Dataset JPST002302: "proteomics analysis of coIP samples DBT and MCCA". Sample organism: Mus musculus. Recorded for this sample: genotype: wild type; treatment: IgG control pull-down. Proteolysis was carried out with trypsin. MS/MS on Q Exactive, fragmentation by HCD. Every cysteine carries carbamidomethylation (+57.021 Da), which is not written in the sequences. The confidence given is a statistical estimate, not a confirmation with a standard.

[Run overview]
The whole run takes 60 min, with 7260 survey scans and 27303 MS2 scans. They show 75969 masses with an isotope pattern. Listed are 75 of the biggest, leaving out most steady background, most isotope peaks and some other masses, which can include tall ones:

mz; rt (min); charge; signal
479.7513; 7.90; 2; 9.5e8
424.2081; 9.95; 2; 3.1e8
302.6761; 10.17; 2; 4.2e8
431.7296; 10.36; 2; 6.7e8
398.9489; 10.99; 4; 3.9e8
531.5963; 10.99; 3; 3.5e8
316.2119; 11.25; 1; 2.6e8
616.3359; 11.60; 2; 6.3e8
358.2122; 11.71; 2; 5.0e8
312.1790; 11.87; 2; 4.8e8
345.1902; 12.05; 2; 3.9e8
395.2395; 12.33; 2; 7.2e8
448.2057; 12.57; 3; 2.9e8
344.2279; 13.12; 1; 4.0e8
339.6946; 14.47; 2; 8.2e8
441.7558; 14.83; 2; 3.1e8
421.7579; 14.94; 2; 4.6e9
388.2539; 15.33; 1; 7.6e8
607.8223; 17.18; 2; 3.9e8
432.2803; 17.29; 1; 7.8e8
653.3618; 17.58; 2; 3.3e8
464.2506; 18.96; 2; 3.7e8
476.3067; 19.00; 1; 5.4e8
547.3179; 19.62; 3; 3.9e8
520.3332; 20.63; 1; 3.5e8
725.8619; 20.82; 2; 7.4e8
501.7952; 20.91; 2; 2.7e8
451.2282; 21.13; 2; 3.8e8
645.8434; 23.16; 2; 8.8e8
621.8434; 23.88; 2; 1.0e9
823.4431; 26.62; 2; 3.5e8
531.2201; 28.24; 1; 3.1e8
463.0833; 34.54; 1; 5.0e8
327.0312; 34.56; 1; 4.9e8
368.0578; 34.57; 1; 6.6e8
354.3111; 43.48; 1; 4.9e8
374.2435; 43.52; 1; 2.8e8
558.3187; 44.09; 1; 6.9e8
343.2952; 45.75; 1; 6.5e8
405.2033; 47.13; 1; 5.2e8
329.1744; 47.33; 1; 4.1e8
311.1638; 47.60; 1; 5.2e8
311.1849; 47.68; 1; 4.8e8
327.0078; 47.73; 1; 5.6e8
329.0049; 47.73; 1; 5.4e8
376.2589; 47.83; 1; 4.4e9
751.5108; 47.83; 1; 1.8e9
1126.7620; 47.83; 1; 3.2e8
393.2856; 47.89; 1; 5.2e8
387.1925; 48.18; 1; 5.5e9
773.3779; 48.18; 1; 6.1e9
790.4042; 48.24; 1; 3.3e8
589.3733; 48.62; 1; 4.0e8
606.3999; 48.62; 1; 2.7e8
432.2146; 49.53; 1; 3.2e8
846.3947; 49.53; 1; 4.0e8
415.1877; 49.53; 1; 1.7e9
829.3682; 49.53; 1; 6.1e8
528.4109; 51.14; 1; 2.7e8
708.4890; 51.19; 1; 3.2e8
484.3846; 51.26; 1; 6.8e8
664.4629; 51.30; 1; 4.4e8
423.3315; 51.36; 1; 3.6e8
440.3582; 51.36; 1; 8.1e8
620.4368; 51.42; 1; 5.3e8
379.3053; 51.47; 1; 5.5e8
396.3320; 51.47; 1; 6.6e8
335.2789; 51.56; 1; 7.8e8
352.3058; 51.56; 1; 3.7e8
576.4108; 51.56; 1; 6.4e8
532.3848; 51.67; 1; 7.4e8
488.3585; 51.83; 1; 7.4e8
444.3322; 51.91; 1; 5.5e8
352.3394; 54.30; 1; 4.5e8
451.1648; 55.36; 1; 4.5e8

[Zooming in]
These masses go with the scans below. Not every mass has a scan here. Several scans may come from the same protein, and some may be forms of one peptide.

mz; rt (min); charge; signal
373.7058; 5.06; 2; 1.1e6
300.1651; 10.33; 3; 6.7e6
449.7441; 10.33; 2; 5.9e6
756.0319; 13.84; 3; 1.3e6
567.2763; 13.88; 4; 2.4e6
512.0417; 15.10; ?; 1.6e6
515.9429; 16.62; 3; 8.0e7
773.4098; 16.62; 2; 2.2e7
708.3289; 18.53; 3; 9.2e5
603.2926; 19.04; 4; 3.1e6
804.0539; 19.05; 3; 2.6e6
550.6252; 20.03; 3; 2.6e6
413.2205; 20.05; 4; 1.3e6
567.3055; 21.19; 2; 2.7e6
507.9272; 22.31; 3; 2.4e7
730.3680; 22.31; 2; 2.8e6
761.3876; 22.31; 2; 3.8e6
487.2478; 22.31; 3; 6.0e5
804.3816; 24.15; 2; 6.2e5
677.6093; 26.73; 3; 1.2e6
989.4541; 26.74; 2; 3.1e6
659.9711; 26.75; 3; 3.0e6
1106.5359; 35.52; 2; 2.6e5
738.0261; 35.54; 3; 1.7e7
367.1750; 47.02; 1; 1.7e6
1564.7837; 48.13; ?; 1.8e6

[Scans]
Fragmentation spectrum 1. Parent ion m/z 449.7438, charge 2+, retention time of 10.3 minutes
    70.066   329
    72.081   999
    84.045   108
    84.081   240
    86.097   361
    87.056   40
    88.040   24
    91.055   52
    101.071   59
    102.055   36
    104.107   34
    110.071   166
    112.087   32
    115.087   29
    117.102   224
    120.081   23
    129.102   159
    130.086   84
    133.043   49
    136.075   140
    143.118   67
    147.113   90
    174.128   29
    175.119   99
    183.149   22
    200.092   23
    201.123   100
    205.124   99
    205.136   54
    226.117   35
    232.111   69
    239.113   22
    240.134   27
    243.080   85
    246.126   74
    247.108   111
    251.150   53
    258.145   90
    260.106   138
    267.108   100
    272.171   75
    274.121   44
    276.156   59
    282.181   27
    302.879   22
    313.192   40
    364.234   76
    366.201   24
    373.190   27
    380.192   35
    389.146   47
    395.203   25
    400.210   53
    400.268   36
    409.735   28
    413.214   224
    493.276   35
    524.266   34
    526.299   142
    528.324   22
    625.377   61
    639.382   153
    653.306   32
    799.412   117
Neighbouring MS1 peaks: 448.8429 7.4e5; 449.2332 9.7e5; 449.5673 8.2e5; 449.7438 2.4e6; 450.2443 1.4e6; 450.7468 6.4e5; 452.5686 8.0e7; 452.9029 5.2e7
Putative peptide: VCLLHEK (prob. 99%)
Fragment ions: 147.11 [y1]; 276.16 [y2]; 413.21 [y3]; 526.30 [y4]; 639.38 [y5]; 799.41 [y6]; 400.21 [y6++]; 260.11 [b2]; 373.19 [b3]; 129.10 [y1-H2O]; 130.09 [y1-NH3]; 258.15 [y2-H2O]; 395.20 [y3-H2O]; 232.11 [a2]; 239.11 [internal-HE-CO]; 246.13 [internal-CL-CO]; 251.15 [internal-LH]; 267.11 [internal-HE]; 274.12 [internal-CL]; 364.23 [internal-LLH]; 380.19 [internal-LHE]; 493.28 [internal-LLHE]; 524.27 [internal-CLLH]; 72.08 [Imm-V]; 84.05 [Imm-E-H2O]; 84.08 [Imm-K-NH3]; 86.10 [Imm-L/I]; 102.06 [Imm-E]; 110.07 [Imm-H]; 133.04 [Imm-C(cam)]

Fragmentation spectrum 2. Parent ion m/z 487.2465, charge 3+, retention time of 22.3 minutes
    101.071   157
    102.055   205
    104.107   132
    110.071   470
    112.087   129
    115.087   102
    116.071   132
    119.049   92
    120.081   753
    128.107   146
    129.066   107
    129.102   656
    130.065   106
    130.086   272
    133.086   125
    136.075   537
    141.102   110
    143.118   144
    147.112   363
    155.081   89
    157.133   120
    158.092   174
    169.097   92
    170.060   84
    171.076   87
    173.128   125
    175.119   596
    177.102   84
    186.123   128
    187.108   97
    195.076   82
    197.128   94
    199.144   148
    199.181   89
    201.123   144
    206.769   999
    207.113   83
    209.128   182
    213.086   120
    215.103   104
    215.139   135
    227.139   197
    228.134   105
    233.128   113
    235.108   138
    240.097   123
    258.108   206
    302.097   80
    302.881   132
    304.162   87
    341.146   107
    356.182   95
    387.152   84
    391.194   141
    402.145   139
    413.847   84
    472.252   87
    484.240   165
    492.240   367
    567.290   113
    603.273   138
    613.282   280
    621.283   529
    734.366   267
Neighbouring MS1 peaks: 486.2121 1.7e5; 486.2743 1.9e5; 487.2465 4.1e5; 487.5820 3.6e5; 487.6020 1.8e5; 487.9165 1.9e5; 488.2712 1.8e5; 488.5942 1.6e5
Putative peptide: [Acetyl]-LAEQELIETSER (prob. 85%)
Fragment ions: 175.12 [y1]; 304.16 [y2]; 391.19 [y3]; 492.24 [y4]; 621.28 [y5]; 734.37 [y6]; 227.14 [b2]; 356.18 [b3]; 484.24 [b4]; 613.28 [b5]; 158.09 [y1-NH3]; 603.27 [y5-H2O]; 209.13 [b2-H2O]; 128.11 [a1]; 199.14 [a2]; 387.15 [internal-EQE]; 101.07 [Imm-Q]; 102.06 [Imm-E]; 112.09 [Imm-R-NH3]

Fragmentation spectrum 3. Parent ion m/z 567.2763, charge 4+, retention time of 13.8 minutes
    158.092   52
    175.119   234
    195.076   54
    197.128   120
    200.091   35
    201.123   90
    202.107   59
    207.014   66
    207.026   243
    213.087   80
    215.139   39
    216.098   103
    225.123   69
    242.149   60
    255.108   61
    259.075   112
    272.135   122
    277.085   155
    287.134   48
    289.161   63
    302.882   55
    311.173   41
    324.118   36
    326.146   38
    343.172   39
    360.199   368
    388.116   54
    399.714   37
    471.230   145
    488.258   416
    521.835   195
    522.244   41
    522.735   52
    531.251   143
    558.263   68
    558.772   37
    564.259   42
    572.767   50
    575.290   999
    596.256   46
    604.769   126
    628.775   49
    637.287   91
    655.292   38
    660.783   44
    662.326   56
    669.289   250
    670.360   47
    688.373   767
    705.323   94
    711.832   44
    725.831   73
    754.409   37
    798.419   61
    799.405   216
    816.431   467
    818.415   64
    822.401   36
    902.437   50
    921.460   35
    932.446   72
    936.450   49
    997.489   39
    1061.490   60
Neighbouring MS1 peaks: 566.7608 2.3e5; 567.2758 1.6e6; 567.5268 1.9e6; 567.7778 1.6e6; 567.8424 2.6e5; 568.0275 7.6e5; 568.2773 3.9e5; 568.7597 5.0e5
Putative peptide: KKM[Oxidation]EGDLNEM[Oxidation]EIQLSQANR (prob. 99%)
Fragment ions: 175.12 [y1]; 289.16 [y2]; 360.20 [y3]; 488.26 [y4]; 575.29 [y5]; 688.37 [y6]; 816.43 [y7]; 705.32 [b6]; 818.42 [b7]; 932.45 [b8]; 1061.49 [b9]; 531.25 [b9++]; 604.77 [b10++]; 669.29 [b11++]; 725.83 [b12++]; 158.09 [y1-NH3]; 272.14 [y2-NH3]; 343.17 [y3-NH3]; 471.23 [y4-NH3]; 558.26 [y5-NH3]; 670.36 [y6-H2O]; 798.42 [y7-H2O]; 799.41 [y7-NH3]; 399.71 [y7-H2O++]; 754.41 [b7-CH4SO]; 997.49 [b9-CH4SO]; 522.24 [b9-H2O++]; 522.74 [b9-NH3++]; 596.26 [b10-NH3++]; 201.12 [internal-LS]; 216.10 [internal-SQ]; 242.15 [internal-IQ]; 259.08 [internal-M[Oxidation]E-H2O]; 277.09 [internal-M[Oxidation]E]; 287.13 [internal-SQA]

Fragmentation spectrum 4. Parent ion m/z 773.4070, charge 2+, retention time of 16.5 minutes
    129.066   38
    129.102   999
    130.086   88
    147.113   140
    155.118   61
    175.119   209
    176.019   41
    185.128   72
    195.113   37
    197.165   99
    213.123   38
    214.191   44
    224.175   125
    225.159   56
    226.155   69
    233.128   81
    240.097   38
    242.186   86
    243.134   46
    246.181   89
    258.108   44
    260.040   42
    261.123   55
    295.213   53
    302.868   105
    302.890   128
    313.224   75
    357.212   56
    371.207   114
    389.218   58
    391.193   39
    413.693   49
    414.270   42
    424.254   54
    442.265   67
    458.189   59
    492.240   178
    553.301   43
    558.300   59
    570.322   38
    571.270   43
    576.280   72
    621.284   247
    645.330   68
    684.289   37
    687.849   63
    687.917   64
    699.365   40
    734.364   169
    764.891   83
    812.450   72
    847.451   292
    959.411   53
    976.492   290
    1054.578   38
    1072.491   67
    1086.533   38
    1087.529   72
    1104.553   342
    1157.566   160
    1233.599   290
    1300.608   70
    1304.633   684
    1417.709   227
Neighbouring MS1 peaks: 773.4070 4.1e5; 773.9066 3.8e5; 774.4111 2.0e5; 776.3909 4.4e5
Compared with scan 2, this peptide measures about 86.08 Da heavier. Shared peaks include that scan's y1, y3, y4, y5 and y6. Shifted by that mass: scan 2's b2 to 313.22 (b3 here), b3 to 442.27 (b4 here), b4 to 570.32 (b5 here), b5 to 699.37 (b6 here).
Putative peptide: KLAEQELIETSER (prob. 99%)
Fragment ions: 175.12 [y1]; 391.19 [y3]; 492.24 [y4]; 621.28 [y5]; 734.36 [y6]; 847.45 [y7]; 976.49 [y8]; 1104.55 [y9]; 1233.60 [y10]; 1304.63 [y11]; 1417.71 [y12]; 242.19 [b2]; 313.22 [b3]; 442.27 [b4]; 570.32 [b5]; 699.37 [b6]; 812.45 [b7]; 1054.58 [b9]; 1086.53 [y9-H2O]; 1087.53 [y9-NH3]; 224.18 [b2-H2O]; 225.16 [b2-NH3]; 295.21 [b3-H2O]; 424.25 [b4-H2O]; 553.30 [b5-NH3]; 214.19 [a2]; 414.27 [a4]; 764.89 [prec-NH3++]; 185.13 [internal-LA]; 240.10 [internal-EQ-H2O]; 243.13 [internal-EL]; 258.11 [internal-EQ]; 458.19 [internal-AEQE]

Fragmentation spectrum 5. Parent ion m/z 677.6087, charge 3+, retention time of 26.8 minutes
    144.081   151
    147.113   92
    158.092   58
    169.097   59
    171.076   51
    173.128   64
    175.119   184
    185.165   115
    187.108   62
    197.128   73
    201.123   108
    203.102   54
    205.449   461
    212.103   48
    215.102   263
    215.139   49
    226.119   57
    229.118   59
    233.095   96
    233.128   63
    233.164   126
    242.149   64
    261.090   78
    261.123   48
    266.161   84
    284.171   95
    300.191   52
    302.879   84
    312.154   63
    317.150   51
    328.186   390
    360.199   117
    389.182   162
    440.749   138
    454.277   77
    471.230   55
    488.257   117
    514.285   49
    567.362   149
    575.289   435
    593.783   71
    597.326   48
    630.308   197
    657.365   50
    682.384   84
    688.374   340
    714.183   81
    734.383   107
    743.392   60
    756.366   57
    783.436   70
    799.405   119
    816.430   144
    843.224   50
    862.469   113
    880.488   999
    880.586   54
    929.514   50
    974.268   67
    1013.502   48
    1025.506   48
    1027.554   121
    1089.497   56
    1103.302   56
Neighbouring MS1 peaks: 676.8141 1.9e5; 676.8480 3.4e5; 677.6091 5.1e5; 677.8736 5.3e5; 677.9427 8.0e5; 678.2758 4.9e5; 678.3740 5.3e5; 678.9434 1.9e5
Against scan 3, the neutral mass is about 235.27 Da lighter. Shared peaks include scan 3's y1, y3, y4, y5, y6 and y7.
Putative peptide: MEGDLNEMEIQLSQANR, carrying an iron(III) ion in place of three protons (+52.911 Da) at an undetermined site (prob. 90%)
Fragment ions: 175.12 [y1]; 360.20 [y3]; 488.26 [y4]; 575.29 [y5]; 688.37 [y6]; 816.43 [y7]; 929.51 [y8]; 261.09 [b2]; 158.09 [y1-NH3]; 471.23 [y4-NH3]; 799.41 [y7-NH3]; 233.10 [a2]

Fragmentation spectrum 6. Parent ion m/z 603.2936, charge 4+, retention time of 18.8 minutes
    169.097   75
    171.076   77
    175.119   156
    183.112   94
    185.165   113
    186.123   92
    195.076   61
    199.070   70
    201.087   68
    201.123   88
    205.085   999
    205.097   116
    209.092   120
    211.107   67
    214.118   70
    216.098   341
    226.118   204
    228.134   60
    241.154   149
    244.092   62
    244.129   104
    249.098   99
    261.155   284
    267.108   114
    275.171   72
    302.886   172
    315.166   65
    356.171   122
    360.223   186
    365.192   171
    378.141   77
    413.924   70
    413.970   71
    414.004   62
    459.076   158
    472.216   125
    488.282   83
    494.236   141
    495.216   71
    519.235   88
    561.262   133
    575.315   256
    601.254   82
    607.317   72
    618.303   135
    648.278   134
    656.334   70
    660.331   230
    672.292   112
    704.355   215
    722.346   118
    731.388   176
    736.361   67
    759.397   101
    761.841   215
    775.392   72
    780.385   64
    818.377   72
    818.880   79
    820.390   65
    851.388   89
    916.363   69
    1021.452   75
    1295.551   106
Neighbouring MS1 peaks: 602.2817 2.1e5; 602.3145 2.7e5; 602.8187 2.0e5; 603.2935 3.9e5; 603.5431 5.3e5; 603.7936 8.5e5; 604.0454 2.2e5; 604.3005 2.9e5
Putative peptide: VQHELDEAEERADIAESQVNK (prob. 99%)
Fragment ions: 261.16 [y2]; 360.22 [y3]; 488.28 [y4]; 575.32 [y5]; 704.36 [y6]; 775.39 [y7]; 780.39 [y14++]; 228.13 [b2]; 365.19 [b3]; 494.24 [b4]; 607.32 [b5]; 722.35 [b6]; 851.39 [b7]; 761.84 [b13++]; 818.38 [b14++]; 244.13 [y2-NH3]; 211.11 [b2-NH3]; 315.17 [internal-SQV]; 472.22 [internal-ERAD]; 495.22 [internal-HELD]; 818.88 [b14++ M+1]

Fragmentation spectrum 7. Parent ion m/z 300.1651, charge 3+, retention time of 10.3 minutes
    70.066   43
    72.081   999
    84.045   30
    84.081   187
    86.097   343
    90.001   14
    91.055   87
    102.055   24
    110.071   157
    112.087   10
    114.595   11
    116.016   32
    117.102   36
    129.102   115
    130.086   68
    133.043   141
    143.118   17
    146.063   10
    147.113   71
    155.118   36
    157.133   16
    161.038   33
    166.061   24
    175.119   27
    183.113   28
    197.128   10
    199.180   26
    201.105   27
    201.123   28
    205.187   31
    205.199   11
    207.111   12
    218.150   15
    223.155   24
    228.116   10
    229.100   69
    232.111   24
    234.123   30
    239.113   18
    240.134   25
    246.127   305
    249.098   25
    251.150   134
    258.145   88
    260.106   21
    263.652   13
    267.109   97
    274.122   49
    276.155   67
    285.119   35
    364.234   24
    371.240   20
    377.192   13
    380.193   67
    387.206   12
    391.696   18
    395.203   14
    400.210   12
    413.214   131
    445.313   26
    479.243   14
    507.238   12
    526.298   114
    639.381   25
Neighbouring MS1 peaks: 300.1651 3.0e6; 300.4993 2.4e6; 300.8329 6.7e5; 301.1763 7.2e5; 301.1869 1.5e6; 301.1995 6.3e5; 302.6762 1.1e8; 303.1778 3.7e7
The same neutral mass as scan 1, in a different charge state and at about the same time. The peaks in common include scan 1's b2, y1, y2, y3, y4, y5 and y6++.
Putative peptide: VCLLHEK (prob. 95%)
Fragment ions: 147.11 [y1]; 276.16 [y2]; 413.21 [y3]; 207.11 [y3++]; 526.30 [y4]; 263.65 [y4++]; 639.38 [y5]; 400.21 [y6++]; 260.11 [b2]; 129.10 [y1-H2O]; 130.09 [y1-NH3]; 258.15 [y2-H2O]; 395.20 [y3-H2O]; 391.70 [y6-NH3++]; 232.11 [a2]; 223.16 [internal-LH-CO]; 239.11 [internal-HE-CO]; 246.13 [internal-CL-CO]; 249.10 [internal-HE-H2O]; 251.15 [internal-LH]; 267.11 [internal-HE]; 274.12 [internal-CL]; 364.23 [internal-LLH]; 380.19 [internal-LHE]; 387.21 [internal-CLL]; 72.08 [Imm-V]; 84.05 [Imm-E-H2O]; 84.08 [Imm-K-NH3]; 86.10 [Imm-L/I]; 102.06 [Imm-E]; 110.07 [Imm-H]; 133.04 [Imm-C(cam)]

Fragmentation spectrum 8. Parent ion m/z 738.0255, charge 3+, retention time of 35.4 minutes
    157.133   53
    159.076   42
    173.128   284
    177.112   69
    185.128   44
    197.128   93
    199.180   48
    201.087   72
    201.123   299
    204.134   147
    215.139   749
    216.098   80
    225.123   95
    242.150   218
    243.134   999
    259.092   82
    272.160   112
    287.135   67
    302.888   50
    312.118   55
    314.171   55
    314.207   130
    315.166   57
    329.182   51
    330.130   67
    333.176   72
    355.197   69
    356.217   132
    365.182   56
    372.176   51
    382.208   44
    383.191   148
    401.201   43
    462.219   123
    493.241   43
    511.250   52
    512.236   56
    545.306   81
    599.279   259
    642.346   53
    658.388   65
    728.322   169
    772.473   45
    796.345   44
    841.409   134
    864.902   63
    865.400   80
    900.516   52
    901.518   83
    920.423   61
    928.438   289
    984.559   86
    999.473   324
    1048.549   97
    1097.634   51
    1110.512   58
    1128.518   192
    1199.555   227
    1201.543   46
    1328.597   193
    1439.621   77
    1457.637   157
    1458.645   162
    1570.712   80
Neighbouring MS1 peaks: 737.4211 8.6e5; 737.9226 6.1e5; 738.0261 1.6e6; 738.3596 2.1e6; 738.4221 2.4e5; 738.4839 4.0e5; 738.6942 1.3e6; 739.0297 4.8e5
Putative peptide: LELQSALEEAEASLEHEEGK (prob. 99%)
Fragment ions: 204.13 [y2]; 333.18 [y3]; 462.22 [y4]; 599.28 [y5]; 728.32 [y6]; 841.41 [y7]; 928.44 [y8]; 999.47 [y9]; 1128.52 [y10]; 1199.56 [y11]; 1328.60 [y12]; 1457.64 [y13]; 1570.71 [y14]; 864.90 [y16++]; 243.13 [b2]; 356.22 [b3]; 642.35 [b6]; 315.17 [y3-H2O]; 1110.51 [y10-H2O]; 1439.62 [y13-H2O]; 920.42 [y17-NH3++]; 225.12 [b2-H2O]; 215.14 [a2]; 157.13 [internal-AL-CO]; 159.08 [internal-SA]; 185.13 [internal-AL]; 201.09 [internal-EA]; 216.10 [internal-QS]; 242.15 [internal-LQ]; 259.09 [internal-EE]; 272.16 [internal-SAL]; 287.14 [internal-QSA]; 312.12 [internal-EEA-H2O]; 314.17 [internal-ALE]; 329.18 [internal-LQS]; 330.13 [internal-EEA]; 372.18 [internal-LEE]; 401.20 [internal-SALE]; 865.40 [y16++ M+1]; 1458.65 [y13 M+1]
Probable co-eluting peptide: TVLIM[Oxidation]ELINNVAK (2+), giving 201.12 [b2]; 314.21 [b3]; 545.31 [y5]; 658.39 [y6]; 900.52 [y8]

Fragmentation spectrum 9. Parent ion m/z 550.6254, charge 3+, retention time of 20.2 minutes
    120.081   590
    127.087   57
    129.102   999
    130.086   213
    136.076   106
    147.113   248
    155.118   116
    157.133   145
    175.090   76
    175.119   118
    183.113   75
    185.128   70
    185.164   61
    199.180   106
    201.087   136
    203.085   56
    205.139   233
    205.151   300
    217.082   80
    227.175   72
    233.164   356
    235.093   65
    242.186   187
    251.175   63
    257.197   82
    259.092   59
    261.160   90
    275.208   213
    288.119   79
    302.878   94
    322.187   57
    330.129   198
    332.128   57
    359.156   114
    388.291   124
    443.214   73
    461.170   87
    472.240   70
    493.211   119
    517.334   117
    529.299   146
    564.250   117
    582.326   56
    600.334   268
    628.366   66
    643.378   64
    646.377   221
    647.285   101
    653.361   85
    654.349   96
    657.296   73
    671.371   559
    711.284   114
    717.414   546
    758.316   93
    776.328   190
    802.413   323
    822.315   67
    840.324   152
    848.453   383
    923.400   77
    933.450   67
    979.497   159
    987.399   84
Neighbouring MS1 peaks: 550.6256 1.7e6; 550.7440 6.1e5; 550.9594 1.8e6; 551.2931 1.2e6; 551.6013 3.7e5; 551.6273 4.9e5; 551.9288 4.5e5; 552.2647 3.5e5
Putative peptide: KAITDAAMMAEELKK (prob. 99%)
Fragment ions: 147.11 [y1]; 275.21 [y2]; 388.29 [y3]; 517.33 [y4]; 646.38 [y5]; 717.41 [y6]; 848.45 [y7]; 979.50 [y8]; 529.30 [b5]; 600.33 [b6]; 671.37 [b7]; 802.41 [b8]; 933.45 [b9]; 129.10 [y1-H2O]; 130.09 [y1-NH3]; 257.20 [y2-H2O]; 628.37 [y5-H2O]; 183.11 [b2-NH3]; 582.33 [b6-H2O]; 653.36 [b7-H2O]; 654.35 [b7-NH3]; 643.38 [a7]; 288.12 [internal-TDA]; 330.13 [internal-AEE]; 332.13 [internal-MAE]; 359.16 [internal-TDAA]; 443.21 [internal-AEEL]; 461.17 [internal-MAEE]

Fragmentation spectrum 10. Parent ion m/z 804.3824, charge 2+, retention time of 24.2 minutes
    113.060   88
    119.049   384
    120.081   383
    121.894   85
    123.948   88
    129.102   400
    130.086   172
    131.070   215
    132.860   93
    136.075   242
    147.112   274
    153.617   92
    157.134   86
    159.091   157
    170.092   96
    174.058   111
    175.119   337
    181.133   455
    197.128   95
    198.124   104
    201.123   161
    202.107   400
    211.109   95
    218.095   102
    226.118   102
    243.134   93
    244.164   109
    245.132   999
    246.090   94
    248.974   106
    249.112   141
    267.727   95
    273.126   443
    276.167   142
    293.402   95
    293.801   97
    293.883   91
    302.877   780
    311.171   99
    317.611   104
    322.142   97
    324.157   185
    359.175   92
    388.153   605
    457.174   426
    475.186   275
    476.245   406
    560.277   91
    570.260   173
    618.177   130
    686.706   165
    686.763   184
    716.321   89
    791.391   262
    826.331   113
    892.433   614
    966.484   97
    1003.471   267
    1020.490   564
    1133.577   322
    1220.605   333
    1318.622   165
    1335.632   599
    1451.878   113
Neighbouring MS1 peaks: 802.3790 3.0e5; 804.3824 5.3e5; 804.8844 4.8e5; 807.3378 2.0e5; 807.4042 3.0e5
Putative peptide: [Acetyl]-MVDSLQTSLDAETR (prob. 85%)
Fragment ions: 175.12 [y1]; 276.17 [y2]; 476.25 [y4]; 791.39 [y7]; 892.43 [y8]; 1020.49 [y9]; 1133.58 [y10]; 1220.61 [y11]; 1335.63 [y12]; 174.06 [b1]; 273.13 [b2]; 388.15 [b3]; 475.19 [b4]; 716.32 [b6]; 1003.47 [y9-NH3]; 1318.62 [y12-NH3]; 457.17 [b4-H2O]; 570.26 [b5-H2O]; 245.13 [a2]; 201.12 [internal-SL]

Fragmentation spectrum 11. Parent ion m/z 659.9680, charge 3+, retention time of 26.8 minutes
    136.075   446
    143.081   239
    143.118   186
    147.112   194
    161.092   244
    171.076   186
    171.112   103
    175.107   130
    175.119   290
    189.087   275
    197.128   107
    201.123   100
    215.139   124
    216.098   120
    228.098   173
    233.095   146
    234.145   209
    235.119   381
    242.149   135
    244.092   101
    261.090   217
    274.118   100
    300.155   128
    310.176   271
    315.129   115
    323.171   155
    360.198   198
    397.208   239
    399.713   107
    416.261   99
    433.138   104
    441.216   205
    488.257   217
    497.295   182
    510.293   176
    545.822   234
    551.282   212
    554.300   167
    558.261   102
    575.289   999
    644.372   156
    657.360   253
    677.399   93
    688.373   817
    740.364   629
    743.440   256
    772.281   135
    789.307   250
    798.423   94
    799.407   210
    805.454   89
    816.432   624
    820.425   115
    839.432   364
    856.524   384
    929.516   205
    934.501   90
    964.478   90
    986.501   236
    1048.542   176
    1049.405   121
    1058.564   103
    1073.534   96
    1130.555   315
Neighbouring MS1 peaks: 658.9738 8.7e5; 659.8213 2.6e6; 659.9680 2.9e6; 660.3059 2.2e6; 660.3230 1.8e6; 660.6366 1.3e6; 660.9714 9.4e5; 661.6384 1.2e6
Against scan 5, this peptide measures about 52.92 Da lighter. The peaks in common include scan 5's b2, y1, y3, y4, y5, y6, y7 and y8.
Putative peptide: MEGDLNEMEIQLSQANR (prob. 90%)
Fragment ions: 175.12 [y1]; 360.20 [y3]; 488.26 [y4]; 575.29 [y5]; 688.37 [y6]; 816.43 [y7]; 929.52 [y8]; 1058.56 [y9]; 261.09 [b2]; 433.14 [b4]; 789.31 [b7]; 558.26 [y5-NH3]; 798.42 [y7-H2O]; 799.41 [y7-NH3]; 399.71 [y7-H2O++]; 772.28 [b7-NH3]; 233.10 [a2]

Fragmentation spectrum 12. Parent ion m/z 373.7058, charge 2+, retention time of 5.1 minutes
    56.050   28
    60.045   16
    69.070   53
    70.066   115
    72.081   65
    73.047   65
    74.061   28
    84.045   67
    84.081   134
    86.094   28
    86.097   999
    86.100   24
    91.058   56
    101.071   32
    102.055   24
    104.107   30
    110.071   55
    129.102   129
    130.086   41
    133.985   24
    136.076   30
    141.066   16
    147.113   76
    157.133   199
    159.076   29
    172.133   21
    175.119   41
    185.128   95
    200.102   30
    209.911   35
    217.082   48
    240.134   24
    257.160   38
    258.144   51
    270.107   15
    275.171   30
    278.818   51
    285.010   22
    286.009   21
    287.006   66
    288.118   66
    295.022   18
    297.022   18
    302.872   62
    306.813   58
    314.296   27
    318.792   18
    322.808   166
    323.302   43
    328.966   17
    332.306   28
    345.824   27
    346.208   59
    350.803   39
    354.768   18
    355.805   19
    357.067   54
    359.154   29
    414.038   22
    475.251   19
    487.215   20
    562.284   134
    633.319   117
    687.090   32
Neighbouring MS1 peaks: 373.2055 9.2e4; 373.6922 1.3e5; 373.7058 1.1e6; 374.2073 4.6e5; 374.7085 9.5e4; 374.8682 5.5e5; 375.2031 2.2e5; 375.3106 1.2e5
Putative peptide: IASEAQK (prob. 70%) / LASEAQK (prob. 25%)
I/L variants: identical fragment masses.
Fragment ions (best match): 147.11 [y1]; 275.17 [y2]; 346.21 [y3]; 475.25 [y4]; 562.28 [y5]; 633.32 [y6]; 185.13 [b2]; 129.10 [y1-H2O]; 130.09 [y1-NH3]; 257.16 [y2-H2O]; 258.14 [y2-NH3]; 157.13 [a2]; 141.07 [internal-AS-H2O]; 159.08 [internal-AS]; 200.10 [internal-AQ]; 217.08 [internal-SE]; 270.11 [internal-ASE-H2O]; 288.12 [internal-ASE]; 359.15 [internal-ASEA]; 60.05 [Imm-S]; 84.05 [Imm-E-H2O]; 84.08 [Imm-K-NH3]; 86.10 [Imm-L/I]; 101.07 [Imm-Q]; 102.06 [Imm-E]

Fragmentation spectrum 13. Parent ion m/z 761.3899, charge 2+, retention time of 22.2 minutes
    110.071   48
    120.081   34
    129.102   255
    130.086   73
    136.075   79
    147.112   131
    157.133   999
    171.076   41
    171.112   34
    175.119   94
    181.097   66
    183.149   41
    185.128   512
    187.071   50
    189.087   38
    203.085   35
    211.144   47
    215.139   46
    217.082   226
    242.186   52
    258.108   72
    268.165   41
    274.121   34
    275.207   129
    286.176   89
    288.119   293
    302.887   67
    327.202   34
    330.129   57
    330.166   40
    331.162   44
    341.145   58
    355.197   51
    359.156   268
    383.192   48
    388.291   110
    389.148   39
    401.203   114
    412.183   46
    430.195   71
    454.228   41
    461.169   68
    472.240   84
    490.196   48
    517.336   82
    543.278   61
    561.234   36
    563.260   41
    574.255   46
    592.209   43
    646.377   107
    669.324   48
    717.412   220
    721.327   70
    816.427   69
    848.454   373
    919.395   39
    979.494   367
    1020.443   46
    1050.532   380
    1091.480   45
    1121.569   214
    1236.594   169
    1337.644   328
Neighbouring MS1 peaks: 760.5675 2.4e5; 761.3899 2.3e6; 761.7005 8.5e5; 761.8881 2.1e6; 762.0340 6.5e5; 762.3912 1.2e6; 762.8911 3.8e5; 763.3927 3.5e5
Against scan 9, this peptide measures about 128.09 Da lighter. Recurring here: scan 9's y1, y2, y3, y4, y5, y6, y7 and y8. Shifted by that mass: that scan's b5 to 401.20 (b4 here), b6 to 472.24 (b5 here), b7 to 543.28 (b6 here).
Putative peptide: AITDAAMMAEELKK (prob. 99%)
Fragment ions: 147.11 [y1]; 275.21 [y2]; 388.29 [y3]; 517.34 [y4]; 646.38 [y5]; 717.41 [y6]; 848.45 [y7]; 979.49 [y8]; 1050.53 [y9]; 1121.57 [y10]; 1236.59 [y11]; 1337.64 [y12]; 669.32 [y12++]; 185.13 [b2]; 286.18 [b3]; 401.20 [b4]; 472.24 [b5]; 543.28 [b6]; 129.10 [y1-H2O]; 130.09 [y1-NH3]; 268.17 [b3-H2O]; 383.19 [b4-H2O]; 454.23 [b5-H2O]; 157.13 [a2]; 187.07 [internal-DA]; 189.09 [internal-TD-CO]; 203.09 [internal-AM]; 215.14 [internal-IT]; 217.08 [internal-TD]; 242.19 [internal-LK]; 258.11 [internal-DAA]; 274.12 [internal-AAM]; 288.12 [internal-TDA]; 330.13 [internal-AEE]; 330.17 [internal-ITD]; 359.16 [internal-TDAA]; 389.15 [internal-DAAM]; 461.17 [internal-MAEE]

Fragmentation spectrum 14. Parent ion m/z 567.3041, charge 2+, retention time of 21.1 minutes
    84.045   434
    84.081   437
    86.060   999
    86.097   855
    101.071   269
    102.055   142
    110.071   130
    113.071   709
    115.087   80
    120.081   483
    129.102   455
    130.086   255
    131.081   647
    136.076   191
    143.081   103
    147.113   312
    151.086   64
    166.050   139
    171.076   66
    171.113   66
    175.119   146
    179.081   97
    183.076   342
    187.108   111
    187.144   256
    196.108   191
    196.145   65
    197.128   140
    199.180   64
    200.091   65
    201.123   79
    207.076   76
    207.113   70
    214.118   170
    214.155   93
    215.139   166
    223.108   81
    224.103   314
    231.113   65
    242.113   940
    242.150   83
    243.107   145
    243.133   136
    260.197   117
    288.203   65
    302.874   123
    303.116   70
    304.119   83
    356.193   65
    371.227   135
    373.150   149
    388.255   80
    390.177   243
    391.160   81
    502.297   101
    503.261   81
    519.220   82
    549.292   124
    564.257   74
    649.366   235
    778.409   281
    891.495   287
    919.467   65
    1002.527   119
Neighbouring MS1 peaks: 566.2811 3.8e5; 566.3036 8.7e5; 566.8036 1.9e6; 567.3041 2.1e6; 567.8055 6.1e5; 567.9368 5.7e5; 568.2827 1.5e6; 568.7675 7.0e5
Putative peptide: [Carbamyl]-AQLEFNQIK (prob. 90%)
Fragment ions: 147.11 [y1]; 260.20 [y2]; 388.26 [y3]; 502.30 [y4]; 649.37 [y5]; 778.41 [y6]; 891.50 [y7]; 243.11 [b2]; 356.19 [b3]; 129.10 [y1-H2O]; 130.09 [y1-NH3]; 371.23 [y3-NH3]; 1002.53 [y8-NH3]; 373.15 [internal-EFN-H2O]; 390.18 [internal-FNQ]; 391.16 [internal-EFN]; 503.26 [internal-FNQI]; 519.22 [internal-EFNQ]; 84.05 [Imm-E-H2O]; 84.08 [Imm-K-NH3]; 86.10 [Imm-L/I]; 101.07 [Imm-Q]; 102.06 [Imm-E]; 120.08 [Imm-F]

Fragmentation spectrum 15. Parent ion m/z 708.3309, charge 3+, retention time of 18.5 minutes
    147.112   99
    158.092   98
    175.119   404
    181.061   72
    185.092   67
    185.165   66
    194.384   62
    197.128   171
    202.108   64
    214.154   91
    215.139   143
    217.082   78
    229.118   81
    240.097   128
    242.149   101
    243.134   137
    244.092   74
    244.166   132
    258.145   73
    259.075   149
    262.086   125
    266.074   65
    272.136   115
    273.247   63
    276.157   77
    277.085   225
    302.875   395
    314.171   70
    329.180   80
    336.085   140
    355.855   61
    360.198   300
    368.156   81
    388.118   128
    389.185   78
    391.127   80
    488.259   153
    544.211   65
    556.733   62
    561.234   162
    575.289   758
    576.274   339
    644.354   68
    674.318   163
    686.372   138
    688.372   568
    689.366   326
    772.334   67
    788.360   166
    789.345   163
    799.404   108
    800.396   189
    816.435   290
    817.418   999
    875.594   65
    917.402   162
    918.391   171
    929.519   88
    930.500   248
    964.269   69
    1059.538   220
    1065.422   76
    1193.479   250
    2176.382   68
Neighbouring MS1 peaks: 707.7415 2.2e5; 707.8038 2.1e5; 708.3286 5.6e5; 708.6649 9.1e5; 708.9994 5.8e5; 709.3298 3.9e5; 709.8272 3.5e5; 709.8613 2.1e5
Relative to scan 3, this peptide measures about 143.11 Da lighter. The peaks in common include scan 3's y1, y3, y4, y5 and y6.
Putative peptide: KMEGDLNEM[Oxidation]EIQ[Deamidated]LSQANR (prob. 95%)
Fragment ions: 175.12 [y1]; 360.20 [y3]; 488.26 [y4]; 575.29 [y5]; 688.37 [y6]; 817.42 [y7]; 930.50 [y8]; 1059.54 [y9]; 389.19 [b3]; 561.23 [b5]; 674.32 [b6]; 788.36 [b7]; 917.40 [b8]; 1193.48 [b10]; 158.09 [y1-NH3]; 272.14 [y2-NH3]; 799.40 [y7-H2O]; 800.40 [y7-NH3]; 544.21 [b5-NH3]; 215.14 [internal-EI-CO]; 229.12 [internal-DL]; 243.13 [internal-EI]; 244.09 [internal-NE]; 259.08 [internal-EM[Oxidation]-H2O]; 277.09 [internal-EM[Oxidation]]; 329.18 [internal-LSQ]; 391.13 [internal-NEM[Oxidation]]

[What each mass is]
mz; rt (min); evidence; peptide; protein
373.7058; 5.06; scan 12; IASEAQK (I or L uncertain); Myh6 (or a close relative)
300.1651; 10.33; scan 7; VCLLHEK; Alb
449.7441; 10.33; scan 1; VCLLHEK; Alb
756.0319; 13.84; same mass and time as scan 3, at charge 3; KKM[Oxidation]EGDLNEM[Oxidation]EIQLSQANR; Myh6
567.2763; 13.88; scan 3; KKM[Oxidation]EGDLNEM[Oxidation]EIQLSQANR; Myh6
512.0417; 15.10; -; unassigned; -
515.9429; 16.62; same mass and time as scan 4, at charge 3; KLAEQELIETSER; Myh6 (or a close relative)
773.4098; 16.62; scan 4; KLAEQELIETSER; Myh6 (or a close relative)
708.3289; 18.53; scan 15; KMEGDLNEM[Oxidation]EIQ[Deamidated]LSQANR; Myh6
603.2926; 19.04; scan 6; VQHELDEAEERADIAESQVNK; Myh6 (or a close relative)
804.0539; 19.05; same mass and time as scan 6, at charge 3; VQHELDEAEERADIAESQVNK; Myh6 (or a close relative)
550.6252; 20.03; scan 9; KAITDAAMMAEELKK; Myh6 (or a close relative)
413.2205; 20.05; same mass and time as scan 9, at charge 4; KAITDAAMMAEELKK; Myh6 (or a close relative)
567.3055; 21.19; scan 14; [Carbamyl]-AQLEFNQIK; Myh6 (or a close relative)
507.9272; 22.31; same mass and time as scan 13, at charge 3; AITDAAMMAEELKK; Myh6 (or a close relative)
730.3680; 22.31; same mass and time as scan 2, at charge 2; [Acetyl]-LAEQELIETSER; Myh6 (or a close relative)
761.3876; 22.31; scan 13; AITDAAMMAEELKK; Myh6 (or a close relative)
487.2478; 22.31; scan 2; [Acetyl]-LAEQELIETSER; Myh6 (or a close relative)
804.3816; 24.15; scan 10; [Acetyl]-MVDSLQTSLDAETR; Myh6 (or a close relative)
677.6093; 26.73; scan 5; MEGDLNEMEIQLSQANR with an iron(III) ion in place of three protons (+52.911 Da) (unlocalised); Myh6
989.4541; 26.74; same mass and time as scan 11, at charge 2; MEGDLNEMEIQLSQANR; Myh6
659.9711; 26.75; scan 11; MEGDLNEMEIQLSQANR; Myh6
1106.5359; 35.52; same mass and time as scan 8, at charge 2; LELQSALEEAEASLEHEEGK; Myh6 (or a close relative)
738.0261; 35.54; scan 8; LELQSALEEAEASLEHEEGK; Myh6 (or a close relative)
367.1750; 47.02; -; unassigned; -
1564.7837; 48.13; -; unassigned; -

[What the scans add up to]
- Scans 2, 3, 4, 5, 6, 8, 9, 10, 11, 12, 13, 14 and 15: 12 peptides of Myosin-6 (Myh6, Q02566). These scans cover residues 1540-1559, 1563-1571, 1595-1608, 1618-1643, 1702-1714, 1759-1773 and 1901-1921 of its 1938 residues. 9 of the peptides could also come from a close relative.